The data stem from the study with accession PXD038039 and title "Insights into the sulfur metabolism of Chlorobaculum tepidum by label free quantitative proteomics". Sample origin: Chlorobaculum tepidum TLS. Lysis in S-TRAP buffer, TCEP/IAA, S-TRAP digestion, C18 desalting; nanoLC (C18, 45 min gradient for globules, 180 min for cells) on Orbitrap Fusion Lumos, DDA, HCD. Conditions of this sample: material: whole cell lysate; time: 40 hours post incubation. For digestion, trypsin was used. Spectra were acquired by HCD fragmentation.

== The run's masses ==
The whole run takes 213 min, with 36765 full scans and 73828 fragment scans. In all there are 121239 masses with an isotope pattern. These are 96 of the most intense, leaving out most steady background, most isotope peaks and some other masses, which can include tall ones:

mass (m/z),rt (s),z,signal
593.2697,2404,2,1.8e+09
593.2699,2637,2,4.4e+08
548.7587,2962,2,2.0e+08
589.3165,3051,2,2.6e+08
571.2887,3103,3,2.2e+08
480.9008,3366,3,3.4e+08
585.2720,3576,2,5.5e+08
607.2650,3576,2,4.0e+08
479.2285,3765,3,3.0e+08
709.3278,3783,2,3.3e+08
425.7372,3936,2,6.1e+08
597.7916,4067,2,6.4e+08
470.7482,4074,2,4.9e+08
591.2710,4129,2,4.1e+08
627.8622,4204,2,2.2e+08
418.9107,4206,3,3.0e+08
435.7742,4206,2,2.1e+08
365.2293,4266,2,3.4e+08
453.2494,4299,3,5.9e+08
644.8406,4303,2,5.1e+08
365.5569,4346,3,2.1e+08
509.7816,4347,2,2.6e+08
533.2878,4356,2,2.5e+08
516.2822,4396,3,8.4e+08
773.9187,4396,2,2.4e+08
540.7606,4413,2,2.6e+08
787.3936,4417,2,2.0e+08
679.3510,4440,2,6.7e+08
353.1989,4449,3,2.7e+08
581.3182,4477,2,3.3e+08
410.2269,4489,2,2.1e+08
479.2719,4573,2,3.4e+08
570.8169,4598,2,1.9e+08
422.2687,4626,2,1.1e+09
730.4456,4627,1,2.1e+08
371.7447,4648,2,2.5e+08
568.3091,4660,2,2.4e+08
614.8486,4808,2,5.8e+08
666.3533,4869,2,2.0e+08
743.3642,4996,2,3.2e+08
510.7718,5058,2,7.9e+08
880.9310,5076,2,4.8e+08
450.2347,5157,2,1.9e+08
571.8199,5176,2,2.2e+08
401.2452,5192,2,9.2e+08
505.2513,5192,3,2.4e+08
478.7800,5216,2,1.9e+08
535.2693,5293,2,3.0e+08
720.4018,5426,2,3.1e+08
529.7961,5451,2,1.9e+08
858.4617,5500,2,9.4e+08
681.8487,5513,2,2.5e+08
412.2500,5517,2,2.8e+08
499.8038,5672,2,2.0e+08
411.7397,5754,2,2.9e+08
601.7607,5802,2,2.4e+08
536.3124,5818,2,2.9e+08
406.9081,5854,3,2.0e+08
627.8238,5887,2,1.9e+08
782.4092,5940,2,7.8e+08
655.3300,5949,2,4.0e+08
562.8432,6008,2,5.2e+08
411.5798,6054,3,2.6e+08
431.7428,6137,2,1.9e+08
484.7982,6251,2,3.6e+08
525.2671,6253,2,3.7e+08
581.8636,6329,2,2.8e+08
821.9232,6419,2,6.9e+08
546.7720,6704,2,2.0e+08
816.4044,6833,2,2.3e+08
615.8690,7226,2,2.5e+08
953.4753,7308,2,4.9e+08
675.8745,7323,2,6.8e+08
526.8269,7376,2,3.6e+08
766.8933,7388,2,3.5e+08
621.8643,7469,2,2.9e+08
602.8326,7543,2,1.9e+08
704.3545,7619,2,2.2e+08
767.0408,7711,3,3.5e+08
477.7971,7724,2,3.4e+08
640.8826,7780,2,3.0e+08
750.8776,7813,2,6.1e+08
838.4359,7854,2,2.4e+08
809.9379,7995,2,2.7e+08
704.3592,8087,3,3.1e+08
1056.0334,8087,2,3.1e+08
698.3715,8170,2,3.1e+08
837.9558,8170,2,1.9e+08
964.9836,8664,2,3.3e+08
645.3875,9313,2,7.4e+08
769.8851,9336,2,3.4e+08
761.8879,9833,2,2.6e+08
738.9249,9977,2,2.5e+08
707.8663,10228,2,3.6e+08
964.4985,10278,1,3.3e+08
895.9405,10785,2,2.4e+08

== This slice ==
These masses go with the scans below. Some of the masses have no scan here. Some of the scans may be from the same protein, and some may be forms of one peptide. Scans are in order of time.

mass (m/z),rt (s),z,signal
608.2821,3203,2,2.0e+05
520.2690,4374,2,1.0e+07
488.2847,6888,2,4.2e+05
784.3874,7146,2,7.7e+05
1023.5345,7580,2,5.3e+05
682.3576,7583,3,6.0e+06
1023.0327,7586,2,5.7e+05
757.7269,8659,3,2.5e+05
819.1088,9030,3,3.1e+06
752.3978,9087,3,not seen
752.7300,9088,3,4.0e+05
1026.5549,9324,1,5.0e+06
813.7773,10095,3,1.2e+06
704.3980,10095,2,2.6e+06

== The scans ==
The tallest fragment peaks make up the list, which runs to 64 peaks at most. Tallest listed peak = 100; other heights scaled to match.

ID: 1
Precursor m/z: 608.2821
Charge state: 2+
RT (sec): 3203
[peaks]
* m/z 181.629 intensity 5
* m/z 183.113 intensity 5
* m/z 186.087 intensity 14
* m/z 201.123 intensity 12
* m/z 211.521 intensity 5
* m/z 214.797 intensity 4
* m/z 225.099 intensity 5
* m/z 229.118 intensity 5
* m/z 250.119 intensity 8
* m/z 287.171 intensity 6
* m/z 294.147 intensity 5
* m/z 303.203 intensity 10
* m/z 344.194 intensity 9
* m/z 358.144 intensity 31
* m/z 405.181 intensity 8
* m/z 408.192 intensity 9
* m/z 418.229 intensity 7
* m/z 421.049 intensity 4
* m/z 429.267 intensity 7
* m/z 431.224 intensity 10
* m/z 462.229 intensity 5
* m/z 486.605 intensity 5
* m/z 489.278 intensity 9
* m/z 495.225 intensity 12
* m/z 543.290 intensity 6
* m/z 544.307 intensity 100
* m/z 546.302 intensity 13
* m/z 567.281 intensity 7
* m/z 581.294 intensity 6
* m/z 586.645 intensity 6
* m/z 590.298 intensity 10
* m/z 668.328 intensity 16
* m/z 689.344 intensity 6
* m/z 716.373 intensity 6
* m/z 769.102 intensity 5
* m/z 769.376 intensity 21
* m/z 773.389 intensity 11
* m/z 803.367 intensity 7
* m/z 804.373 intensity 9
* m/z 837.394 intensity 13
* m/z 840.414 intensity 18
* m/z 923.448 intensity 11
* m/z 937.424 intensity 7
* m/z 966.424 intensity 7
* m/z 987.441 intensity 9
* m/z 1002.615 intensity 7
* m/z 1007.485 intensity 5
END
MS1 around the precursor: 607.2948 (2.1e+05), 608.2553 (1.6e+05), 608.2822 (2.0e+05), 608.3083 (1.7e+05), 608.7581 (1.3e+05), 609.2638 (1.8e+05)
Putative peptide: EVM[Oxidation]ATSYDGVK
ID confidence: high
Source protein: prolyl oligopeptidase (CT1301, Q8KCV9)
Assignments: a2 at 201.123; b2 at 229.118; y3 at 303.203; b3-H2O at 358.144; y4 at 418.229; y5 at 581.294; y6 at 668.328; y7 at 769.376; y8 at 840.414; y9-CH4SO at 923.448; y9 at 987.441

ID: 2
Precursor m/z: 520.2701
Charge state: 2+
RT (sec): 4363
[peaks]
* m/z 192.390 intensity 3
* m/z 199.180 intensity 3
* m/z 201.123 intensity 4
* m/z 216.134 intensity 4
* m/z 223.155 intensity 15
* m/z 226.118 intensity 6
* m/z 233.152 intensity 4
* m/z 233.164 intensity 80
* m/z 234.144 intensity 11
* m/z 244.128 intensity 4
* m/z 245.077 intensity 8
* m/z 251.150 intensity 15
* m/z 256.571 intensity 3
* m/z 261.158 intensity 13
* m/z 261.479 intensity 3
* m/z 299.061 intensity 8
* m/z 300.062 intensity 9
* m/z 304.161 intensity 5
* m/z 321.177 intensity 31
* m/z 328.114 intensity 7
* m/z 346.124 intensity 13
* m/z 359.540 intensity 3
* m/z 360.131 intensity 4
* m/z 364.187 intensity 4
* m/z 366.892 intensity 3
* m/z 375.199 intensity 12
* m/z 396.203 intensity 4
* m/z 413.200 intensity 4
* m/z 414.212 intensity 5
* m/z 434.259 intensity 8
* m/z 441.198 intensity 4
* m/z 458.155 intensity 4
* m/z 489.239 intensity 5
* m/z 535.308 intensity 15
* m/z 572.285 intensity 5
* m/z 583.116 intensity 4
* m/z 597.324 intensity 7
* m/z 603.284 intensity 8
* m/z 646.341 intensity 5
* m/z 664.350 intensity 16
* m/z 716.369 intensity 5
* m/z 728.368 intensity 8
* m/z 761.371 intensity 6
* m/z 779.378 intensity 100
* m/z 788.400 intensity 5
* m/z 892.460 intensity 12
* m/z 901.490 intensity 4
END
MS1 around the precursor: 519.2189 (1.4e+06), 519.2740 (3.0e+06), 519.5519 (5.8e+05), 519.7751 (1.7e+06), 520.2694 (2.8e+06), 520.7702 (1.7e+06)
Putative peptide: FIDETLSSK
ID confidence: high
Source protein: prolyl oligopeptidase (CT1301, Q8KCV9)
Assignments: internal LS at 201.123; y2-H2O at 216.134; a2 at 233.164; y2 at 234.144; internal DE at 245.077; b2 at 261.158; y3 at 321.177; internal DET-H2O at 328.114; internal DET at 346.124; y4 at 434.259; y5 at 535.308; y6-H2O at 646.341; y6 at 664.350; y7-H2O at 761.371; y7 at 779.378; y8 at 892.460

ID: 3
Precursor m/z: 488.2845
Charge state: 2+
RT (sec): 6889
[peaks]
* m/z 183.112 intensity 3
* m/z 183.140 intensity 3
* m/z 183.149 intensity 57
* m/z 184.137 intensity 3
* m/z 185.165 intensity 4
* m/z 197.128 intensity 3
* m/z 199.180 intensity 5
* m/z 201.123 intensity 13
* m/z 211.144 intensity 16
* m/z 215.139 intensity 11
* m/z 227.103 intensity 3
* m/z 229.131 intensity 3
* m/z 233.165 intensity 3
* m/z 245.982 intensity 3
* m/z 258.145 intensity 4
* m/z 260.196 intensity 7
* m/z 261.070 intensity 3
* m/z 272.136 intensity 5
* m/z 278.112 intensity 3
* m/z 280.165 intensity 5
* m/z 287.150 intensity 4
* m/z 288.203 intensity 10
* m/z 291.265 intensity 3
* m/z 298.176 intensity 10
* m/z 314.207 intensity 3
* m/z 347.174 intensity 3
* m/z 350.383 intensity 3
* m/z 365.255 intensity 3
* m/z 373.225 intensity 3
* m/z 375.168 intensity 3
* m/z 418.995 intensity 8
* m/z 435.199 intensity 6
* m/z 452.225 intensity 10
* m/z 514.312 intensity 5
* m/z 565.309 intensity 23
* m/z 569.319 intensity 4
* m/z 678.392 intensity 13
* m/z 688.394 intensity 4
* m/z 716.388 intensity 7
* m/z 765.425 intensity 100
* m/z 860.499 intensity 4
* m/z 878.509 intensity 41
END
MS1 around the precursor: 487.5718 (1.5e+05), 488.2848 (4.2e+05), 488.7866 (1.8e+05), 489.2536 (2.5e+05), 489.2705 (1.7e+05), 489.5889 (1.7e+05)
Putative peptide: PLSLIYNR
ID confidence: high
Source protein: prolyl oligopeptidase (CT1301, Q8KCV9)
Assignments: internal LS-H2O at 183.112; a2 at 183.149; internal LS at 201.123; b2 at 211.144; y2-NH3 at 272.136; internal YN at 278.112; b3-H2O at 280.165; b3 at 298.176; internal LSL at 314.207; y3-NH3 at 435.199; y3 at 452.225; y4 at 565.309; y5 at 678.392; y6 at 765.425; y7-H2O at 860.499; y7 at 878.509

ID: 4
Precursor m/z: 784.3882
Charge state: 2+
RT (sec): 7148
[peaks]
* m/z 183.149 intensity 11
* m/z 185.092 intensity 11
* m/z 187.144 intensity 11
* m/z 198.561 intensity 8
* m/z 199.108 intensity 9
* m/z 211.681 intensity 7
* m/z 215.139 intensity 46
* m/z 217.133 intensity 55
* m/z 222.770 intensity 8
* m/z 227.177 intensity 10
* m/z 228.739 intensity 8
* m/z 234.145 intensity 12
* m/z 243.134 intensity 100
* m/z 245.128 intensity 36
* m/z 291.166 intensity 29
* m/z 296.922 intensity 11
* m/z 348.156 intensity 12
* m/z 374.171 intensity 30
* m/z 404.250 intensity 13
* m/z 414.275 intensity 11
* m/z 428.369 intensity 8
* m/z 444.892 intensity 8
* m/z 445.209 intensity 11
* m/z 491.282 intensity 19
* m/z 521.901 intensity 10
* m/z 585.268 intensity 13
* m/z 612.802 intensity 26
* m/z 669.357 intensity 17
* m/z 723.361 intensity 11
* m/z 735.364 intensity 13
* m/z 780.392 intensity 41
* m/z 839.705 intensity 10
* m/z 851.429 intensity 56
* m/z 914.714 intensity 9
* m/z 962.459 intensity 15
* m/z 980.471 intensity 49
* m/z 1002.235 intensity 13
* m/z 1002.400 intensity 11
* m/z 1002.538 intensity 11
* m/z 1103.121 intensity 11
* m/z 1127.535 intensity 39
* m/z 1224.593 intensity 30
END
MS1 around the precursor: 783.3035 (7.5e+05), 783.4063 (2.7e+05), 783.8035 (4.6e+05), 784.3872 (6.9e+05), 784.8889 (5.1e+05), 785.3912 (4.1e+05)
Putative peptide: IETPFEAGTMSIGSK
ID confidence: high
Source protein: prolyl oligopeptidase (CT1301, Q8KCV9)
Assignments: internal TP at 199.108; a2 at 215.139; internal PF-CO at 217.133; y2 at 234.145; b2 at 243.134; internal PF at 245.128; y3 at 291.166; internal FEA at 348.156; internal PFE at 374.171; y4 at 404.250; internal PFEA at 445.209; y5 at 491.282; y12^2 at 612.802; y8 at 780.392; y9 at 851.429; y10-H2O at 962.459; y10 at 980.471; y11 at 1127.535; y12 at 1224.593

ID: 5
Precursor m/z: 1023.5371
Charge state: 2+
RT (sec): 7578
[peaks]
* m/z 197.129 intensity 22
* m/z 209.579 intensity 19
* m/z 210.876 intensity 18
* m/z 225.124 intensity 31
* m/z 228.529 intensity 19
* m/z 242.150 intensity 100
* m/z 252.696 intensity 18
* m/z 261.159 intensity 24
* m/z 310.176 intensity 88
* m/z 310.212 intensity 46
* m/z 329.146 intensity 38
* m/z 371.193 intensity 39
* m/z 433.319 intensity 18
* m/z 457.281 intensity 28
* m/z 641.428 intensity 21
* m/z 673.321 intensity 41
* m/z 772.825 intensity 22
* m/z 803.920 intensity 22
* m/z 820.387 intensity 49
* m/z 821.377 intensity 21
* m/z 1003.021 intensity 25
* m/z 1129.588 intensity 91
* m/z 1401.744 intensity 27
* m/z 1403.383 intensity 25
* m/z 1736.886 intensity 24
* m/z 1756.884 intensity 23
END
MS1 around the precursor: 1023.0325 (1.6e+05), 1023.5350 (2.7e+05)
Putative peptide: LQEATTSGKPVLFFTDYK picked at isotope +1
ID confidence: fairly high
Source protein: prolyl oligopeptidase (CT1301, Q8KCV9)
Assignments: internal PV at 197.129; b2-NH3 at 225.124; b2 at 242.150; internal LF at 261.159; y2 at 310.176; internal PVL at 310.212; internal QEA at 329.146; b3 at 371.193; internal PVLF at 457.281; y5 at 673.321; y6 at 820.387; y9 at 1129.588; y12 at 1401.744

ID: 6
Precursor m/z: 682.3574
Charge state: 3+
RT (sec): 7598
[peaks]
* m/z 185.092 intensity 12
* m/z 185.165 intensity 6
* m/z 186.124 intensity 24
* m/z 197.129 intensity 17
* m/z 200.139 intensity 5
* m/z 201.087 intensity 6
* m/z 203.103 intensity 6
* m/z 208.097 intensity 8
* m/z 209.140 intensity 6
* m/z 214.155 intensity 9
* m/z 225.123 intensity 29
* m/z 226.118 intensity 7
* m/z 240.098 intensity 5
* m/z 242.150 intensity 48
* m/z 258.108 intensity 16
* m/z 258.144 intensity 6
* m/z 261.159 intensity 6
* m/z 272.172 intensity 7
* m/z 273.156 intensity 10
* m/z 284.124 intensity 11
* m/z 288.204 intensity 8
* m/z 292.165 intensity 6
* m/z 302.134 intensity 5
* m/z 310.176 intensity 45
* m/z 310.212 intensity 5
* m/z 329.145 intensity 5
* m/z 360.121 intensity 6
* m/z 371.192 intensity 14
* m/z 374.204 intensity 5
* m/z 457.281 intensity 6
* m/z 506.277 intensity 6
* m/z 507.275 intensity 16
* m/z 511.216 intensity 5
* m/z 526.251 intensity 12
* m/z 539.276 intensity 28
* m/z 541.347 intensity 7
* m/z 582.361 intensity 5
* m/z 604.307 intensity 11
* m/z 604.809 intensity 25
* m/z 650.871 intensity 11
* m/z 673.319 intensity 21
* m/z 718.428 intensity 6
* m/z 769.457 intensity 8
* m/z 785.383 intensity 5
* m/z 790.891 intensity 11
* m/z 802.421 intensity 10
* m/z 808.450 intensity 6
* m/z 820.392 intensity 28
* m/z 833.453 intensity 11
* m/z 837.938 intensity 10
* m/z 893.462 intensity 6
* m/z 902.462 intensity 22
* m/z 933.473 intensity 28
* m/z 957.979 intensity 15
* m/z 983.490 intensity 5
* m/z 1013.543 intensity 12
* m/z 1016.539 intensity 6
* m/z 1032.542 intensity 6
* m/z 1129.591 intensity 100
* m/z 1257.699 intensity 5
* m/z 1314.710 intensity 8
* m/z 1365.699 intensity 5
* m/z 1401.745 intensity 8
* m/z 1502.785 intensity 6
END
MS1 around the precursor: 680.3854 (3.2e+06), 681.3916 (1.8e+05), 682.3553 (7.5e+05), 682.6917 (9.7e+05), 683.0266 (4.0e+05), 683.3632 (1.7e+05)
Putative peptide: LQEATTSGKPVLFFTDYK
ID confidence: high
Source protein: prolyl oligopeptidase (CT1301, Q8KCV9)
Assignments: internal TT-H2O at 185.092; internal GK at 186.124; internal PV at 197.129; internal EA at 201.087; internal TT at 203.103; a2 at 214.155; b2-NH3 at 225.123; internal QE-H2O at 240.098; b2 at 242.150; internal QE at 258.108; internal LF at 261.159; internal SGK at 273.156; internal EAT-H2O at 284.124; y2-H2O at 292.165; internal EAT at 302.134; y2 at 310.176; internal PVL at 310.212; internal QEA at 329.145; b3 at 371.192; internal TSGK at 374.204; internal PVLF at 457.281; internal FFTD at 511.216; y4 at 526.251; y5 at 673.319; y14^2 at 802.421; y6 at 820.392; y15^2 at 837.938; y16-H2O^2 at 893.462; y16^2 at 902.462; y7 at 933.473; y17-NH3^2 at 957.979; y8 at 1032.542; y9 at 1129.591; y10 at 1257.699; y11 at 1314.710; y12 at 1401.745; y13 at 1502.785

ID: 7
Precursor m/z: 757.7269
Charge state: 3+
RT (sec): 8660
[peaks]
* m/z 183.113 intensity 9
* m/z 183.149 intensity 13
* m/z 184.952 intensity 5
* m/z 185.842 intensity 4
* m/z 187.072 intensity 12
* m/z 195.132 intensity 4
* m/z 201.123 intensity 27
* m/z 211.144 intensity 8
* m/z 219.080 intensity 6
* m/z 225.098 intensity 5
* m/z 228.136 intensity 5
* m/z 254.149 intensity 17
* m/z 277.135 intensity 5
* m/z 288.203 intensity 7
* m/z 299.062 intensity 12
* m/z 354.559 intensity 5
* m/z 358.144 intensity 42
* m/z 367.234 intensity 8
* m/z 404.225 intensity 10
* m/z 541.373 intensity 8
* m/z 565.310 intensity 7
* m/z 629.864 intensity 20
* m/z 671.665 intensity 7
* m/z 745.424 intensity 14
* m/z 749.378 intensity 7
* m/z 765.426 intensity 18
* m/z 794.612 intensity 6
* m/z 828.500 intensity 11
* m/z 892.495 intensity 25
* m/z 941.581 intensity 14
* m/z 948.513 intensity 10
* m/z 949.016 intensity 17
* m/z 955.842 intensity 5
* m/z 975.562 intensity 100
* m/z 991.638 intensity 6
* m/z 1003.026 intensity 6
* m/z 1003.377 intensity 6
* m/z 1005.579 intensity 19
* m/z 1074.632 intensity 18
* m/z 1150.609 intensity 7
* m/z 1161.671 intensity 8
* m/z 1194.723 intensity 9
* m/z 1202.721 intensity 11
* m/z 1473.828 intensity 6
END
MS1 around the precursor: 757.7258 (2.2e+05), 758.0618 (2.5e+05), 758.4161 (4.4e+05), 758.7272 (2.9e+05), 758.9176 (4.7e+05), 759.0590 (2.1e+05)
Putative peptide: EVM[Oxidation]ATSYDGVKVPLSLIYNR
ID confidence: fairly high
Source protein: prolyl oligopeptidase (CT1301, Q8KCV9)
Assignments: internal PL-CO at 183.149; a2 at 201.123; internal PL at 211.144; internal M[Oxidation]A at 219.080; b3-H2O at 358.144; y4 at 565.310; y6 at 765.426; y17^2 at 948.513; y17^2 13C at 949.016; y8 at 975.562; y9 at 1074.632; y10 at 1202.721
Looks chimeric with: GEAPGVLFGM[Oxidation]PIAIK [z=2] - b2 at 187.072; y5 at 541.373; y7 at 745.424; y8 at 892.495; y9 at 1005.579; y11 at 1161.671

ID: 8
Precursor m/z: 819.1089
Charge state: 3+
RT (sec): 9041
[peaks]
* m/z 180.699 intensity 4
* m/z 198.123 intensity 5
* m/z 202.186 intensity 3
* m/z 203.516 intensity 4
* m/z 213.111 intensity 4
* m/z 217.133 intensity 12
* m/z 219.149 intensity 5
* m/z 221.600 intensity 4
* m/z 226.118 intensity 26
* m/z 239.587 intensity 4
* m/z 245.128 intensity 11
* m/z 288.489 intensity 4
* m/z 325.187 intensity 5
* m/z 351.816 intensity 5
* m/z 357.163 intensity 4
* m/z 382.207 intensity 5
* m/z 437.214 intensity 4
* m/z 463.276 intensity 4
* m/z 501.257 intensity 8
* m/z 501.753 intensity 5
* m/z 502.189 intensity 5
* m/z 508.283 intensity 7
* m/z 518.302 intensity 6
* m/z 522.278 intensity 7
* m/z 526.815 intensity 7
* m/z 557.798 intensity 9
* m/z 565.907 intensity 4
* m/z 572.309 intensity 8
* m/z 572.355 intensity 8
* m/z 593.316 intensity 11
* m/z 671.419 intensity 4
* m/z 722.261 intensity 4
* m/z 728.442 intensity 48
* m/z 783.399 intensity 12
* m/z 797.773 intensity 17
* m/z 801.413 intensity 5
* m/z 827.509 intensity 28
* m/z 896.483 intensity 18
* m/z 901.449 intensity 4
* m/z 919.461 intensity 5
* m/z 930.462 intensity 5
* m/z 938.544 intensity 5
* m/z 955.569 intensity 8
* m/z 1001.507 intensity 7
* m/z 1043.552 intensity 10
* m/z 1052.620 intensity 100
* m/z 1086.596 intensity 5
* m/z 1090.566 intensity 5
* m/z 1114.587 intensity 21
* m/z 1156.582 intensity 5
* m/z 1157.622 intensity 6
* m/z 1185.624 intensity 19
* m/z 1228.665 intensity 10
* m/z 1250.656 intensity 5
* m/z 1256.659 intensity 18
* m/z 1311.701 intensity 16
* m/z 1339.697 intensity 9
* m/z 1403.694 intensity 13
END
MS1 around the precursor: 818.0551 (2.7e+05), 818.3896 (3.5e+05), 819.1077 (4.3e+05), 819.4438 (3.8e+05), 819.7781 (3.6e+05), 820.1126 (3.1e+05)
Putative peptide: AITERPDLFAAAM[Oxidation]PQVGVLNAVR
ID confidence: high
Source protein: prolyl oligopeptidase (CT1301, Q8KCV9)
Assignments: internal PQ-CO at 198.123; internal PQ at 226.118; internal PQV at 325.187; internal PQVG at 382.207; y10-NH3^2 at 518.302; b9^2 at 522.278; y10^2 at 526.815; b10^2 at 557.798; y5 at 572.355; b11^2 at 593.316; y6 at 671.419; y7 at 728.442; b7 at 783.399; precursor-CH4SO^3 at 797.773; y8 at 827.509; b8 at 896.483; y9-NH3 at 938.544; y9 at 955.569; b9 at 1043.552; y10 at 1052.620; a10 at 1086.596; b10 at 1114.587; b11 at 1185.624; a12 at 1228.665; b12 at 1256.659; b13-CH4SO at 1339.697; b13 at 1403.694

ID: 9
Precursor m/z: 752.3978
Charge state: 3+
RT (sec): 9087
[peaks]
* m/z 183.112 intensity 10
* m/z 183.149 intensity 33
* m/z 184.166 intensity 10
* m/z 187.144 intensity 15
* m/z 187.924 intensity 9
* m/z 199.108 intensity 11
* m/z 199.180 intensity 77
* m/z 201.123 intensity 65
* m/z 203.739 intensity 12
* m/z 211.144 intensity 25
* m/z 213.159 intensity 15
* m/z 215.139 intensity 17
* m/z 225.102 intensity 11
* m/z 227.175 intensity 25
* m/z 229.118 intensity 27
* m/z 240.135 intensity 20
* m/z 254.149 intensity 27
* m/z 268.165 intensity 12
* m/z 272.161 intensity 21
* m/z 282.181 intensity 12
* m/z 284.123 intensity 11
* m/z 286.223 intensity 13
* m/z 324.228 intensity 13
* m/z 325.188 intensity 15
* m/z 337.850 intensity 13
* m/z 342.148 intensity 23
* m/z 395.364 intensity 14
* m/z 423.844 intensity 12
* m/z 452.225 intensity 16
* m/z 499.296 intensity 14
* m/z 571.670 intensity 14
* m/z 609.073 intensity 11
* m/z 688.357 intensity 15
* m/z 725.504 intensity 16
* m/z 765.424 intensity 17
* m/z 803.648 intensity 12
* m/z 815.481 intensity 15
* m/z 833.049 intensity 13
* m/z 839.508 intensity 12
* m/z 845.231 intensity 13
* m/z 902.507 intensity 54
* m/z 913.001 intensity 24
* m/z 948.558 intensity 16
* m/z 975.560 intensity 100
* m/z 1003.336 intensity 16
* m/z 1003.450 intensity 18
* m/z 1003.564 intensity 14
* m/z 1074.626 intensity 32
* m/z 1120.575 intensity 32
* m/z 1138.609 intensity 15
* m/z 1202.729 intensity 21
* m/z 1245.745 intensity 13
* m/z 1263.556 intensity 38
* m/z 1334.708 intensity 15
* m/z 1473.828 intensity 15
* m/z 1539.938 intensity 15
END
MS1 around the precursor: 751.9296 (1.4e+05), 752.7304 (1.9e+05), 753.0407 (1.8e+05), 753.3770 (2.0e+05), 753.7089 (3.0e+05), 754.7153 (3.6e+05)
Compared with scan 7, this peptide measures about 15.99 Da lighter. Shared peaks include scan 7's y6, y8, y9 and y10.
Putative peptide: EVMATSYDGVKVPLSLIYNR
ID confidence: fairly high
Source protein: prolyl oligopeptidase (CT1301, Q8KCV9)
Assignments: a2 at 201.123; b2 at 229.118; b3-H2O at 342.148; y3 at 452.225; y6 at 765.424; y16^2 at 913.001; y8 at 975.560; y9 at 1074.626; y10 at 1202.729; y13 at 1473.828

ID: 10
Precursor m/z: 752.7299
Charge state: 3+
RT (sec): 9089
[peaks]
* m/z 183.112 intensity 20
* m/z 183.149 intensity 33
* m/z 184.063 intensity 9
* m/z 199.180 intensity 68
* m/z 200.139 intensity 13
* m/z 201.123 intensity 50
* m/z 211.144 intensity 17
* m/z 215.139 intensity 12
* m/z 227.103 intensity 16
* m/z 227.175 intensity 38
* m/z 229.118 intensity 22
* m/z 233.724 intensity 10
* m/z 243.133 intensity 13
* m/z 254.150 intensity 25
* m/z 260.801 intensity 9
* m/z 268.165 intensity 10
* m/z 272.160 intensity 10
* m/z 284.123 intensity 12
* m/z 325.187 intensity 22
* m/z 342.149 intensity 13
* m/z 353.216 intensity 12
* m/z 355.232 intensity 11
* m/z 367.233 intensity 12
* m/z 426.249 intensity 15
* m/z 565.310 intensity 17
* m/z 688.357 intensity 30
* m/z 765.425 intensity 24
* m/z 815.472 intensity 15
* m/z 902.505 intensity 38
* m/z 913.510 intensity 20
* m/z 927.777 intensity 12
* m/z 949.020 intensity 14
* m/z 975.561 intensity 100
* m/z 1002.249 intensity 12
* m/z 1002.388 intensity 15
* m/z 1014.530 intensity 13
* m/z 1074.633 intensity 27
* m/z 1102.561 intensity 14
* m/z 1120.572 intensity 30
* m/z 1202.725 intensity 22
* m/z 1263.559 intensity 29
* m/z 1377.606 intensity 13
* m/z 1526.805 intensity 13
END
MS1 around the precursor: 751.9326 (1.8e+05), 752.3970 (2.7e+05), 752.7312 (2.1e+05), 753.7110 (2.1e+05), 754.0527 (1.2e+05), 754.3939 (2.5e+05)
Putative peptide: EVMATSYDGVKVPLSLIYNR picked at isotope +1
ID confidence: fairly high
Source protein: prolyl oligopeptidase (CT1301, Q8KCV9)
Assignments: a2 at 201.123; b2 at 229.118; b3-H2O at 342.149; y4 at 565.310; y6 at 765.425; y8 at 975.561; y9 at 1074.633; y10 at 1202.725

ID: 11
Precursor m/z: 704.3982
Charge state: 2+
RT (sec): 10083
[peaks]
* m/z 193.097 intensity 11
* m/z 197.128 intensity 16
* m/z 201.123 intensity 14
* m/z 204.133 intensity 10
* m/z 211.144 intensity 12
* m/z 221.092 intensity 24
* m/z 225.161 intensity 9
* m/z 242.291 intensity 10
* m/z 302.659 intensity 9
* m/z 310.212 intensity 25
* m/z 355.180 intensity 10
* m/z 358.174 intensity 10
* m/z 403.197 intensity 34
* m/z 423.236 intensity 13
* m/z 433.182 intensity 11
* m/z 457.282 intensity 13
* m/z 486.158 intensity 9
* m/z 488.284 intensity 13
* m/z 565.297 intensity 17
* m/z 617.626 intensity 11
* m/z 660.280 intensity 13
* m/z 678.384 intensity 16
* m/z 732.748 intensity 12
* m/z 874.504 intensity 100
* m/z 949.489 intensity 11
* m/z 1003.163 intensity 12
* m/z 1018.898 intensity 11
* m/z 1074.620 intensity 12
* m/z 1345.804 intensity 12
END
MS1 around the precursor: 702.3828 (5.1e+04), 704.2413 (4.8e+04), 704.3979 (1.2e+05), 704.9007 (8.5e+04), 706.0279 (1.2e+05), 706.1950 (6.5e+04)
Putative peptide: YGLSIPVIFVDGK
ID confidence: high
Source protein: Uncharacterized protein (CT0237, Q8KFT5)
Assignments: a2 at 193.097; internal PV at 197.128; internal LS at 201.123; y2 at 204.133; internal IP at 211.144; b2 at 221.092; internal IPV at 310.212; b4-H2O at 403.197; internal PVIF at 457.282; y5 at 565.297; y6 at 678.384; y8 at 874.504; y10 at 1074.620

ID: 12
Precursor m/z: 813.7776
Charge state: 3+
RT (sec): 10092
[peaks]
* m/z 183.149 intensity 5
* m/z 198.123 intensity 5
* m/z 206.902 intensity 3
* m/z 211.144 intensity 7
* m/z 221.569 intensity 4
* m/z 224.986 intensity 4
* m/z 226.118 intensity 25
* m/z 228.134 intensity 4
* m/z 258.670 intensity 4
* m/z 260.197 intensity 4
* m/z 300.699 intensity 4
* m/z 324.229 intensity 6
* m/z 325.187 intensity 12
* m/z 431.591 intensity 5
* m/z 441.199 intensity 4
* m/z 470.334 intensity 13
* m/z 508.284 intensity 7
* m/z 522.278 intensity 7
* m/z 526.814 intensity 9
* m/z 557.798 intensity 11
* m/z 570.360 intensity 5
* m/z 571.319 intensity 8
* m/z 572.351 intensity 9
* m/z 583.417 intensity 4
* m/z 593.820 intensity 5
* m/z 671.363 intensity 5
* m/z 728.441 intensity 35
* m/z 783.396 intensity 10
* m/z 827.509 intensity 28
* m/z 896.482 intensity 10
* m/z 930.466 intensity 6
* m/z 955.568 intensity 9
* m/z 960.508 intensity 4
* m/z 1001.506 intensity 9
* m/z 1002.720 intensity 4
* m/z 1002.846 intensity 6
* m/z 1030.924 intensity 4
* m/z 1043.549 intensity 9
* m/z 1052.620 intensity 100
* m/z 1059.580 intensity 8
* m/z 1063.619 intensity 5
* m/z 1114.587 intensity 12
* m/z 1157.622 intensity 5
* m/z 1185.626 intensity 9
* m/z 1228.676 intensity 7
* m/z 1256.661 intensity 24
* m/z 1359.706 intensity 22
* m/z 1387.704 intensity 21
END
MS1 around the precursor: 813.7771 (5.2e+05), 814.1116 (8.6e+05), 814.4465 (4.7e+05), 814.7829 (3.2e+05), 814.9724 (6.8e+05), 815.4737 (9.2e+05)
Compared with scan 8, this peptide measures about 15.99 Da lighter. Shared peaks include scan 8's b11, b12, y5, y7, y8, y9, y10 and y10^2. Moved by the same mass: scan 8's b13 to 1387.704.
Putative peptide: AITERPDLFAAAMPQVGVLNAVR
ID confidence: high
Source protein: prolyl oligopeptidase (CT1301, Q8KCV9)
Assignments: internal PQ-CO at 198.123; internal PQ at 226.118; internal QV at 228.134; internal PQV at 325.187; b9^2 at 522.278; y10^2 at 526.814; b10^2 at 557.798; b5 at 571.319; y5 at 572.351; y7 at 728.441; b7 at 783.396; y8 at 827.509; b8 at 896.482; y9 at 955.568; b9 at 1043.549; y10 at 1052.620; b10 at 1114.587; b11 at 1185.626; a12 at 1228.676; b12 at 1256.661; a13 at 1359.706; b13 at 1387.704

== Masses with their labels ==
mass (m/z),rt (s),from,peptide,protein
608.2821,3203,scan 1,EVM[Oxidation]ATSYDGVK,prolyl oligopeptidase (Q8KCV9)
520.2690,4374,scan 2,FIDETLSSK,prolyl oligopeptidase (Q8KCV9)
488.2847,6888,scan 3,PLSLIYNR,prolyl oligopeptidase (Q8KCV9)
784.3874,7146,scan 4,IETPFEAGTMSIGSK,prolyl oligopeptidase (Q8KCV9)
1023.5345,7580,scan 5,LQEATTSGKPVLFFTDYK picked at isotope +1,prolyl oligopeptidase (Q8KCV9)
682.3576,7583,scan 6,LQEATTSGKPVLFFTDYK,prolyl oligopeptidase (Q8KCV9)
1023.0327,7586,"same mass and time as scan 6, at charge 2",LQEATTSGKPVLFFTDYK,prolyl oligopeptidase (Q8KCV9)
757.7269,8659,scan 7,EVM[Oxidation]ATSYDGVKVPLSLIYNR,prolyl oligopeptidase (Q8KCV9)
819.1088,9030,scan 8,AITERPDLFAAAM[Oxidation]PQVGVLNAVR,prolyl oligopeptidase (Q8KCV9)
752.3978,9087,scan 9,EVMATSYDGVKVPLSLIYNR,prolyl oligopeptidase (Q8KCV9)
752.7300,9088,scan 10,EVMATSYDGVKVPLSLIYNR picked at isotope +1,prolyl oligopeptidase (Q8KCV9)
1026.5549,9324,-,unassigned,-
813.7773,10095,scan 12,AITERPDLFAAAMPQVGVLNAVR,prolyl oligopeptidase (Q8KCV9)
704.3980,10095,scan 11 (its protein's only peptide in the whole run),YGLSIPVIFVDGK,Uncharacterized protein (Q8KFT5) (rests on one peptide)

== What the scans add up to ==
- Scans 1, 2, 3, 4, 5, 6, 7, 8, 9, 10 and 12: 7 peptides of prolyl oligopeptidase (CT1301, Q8KCV9). These scans cover residues 369-383, 413-421, 434-453, 557-579 and 646-663 of its 695 residues.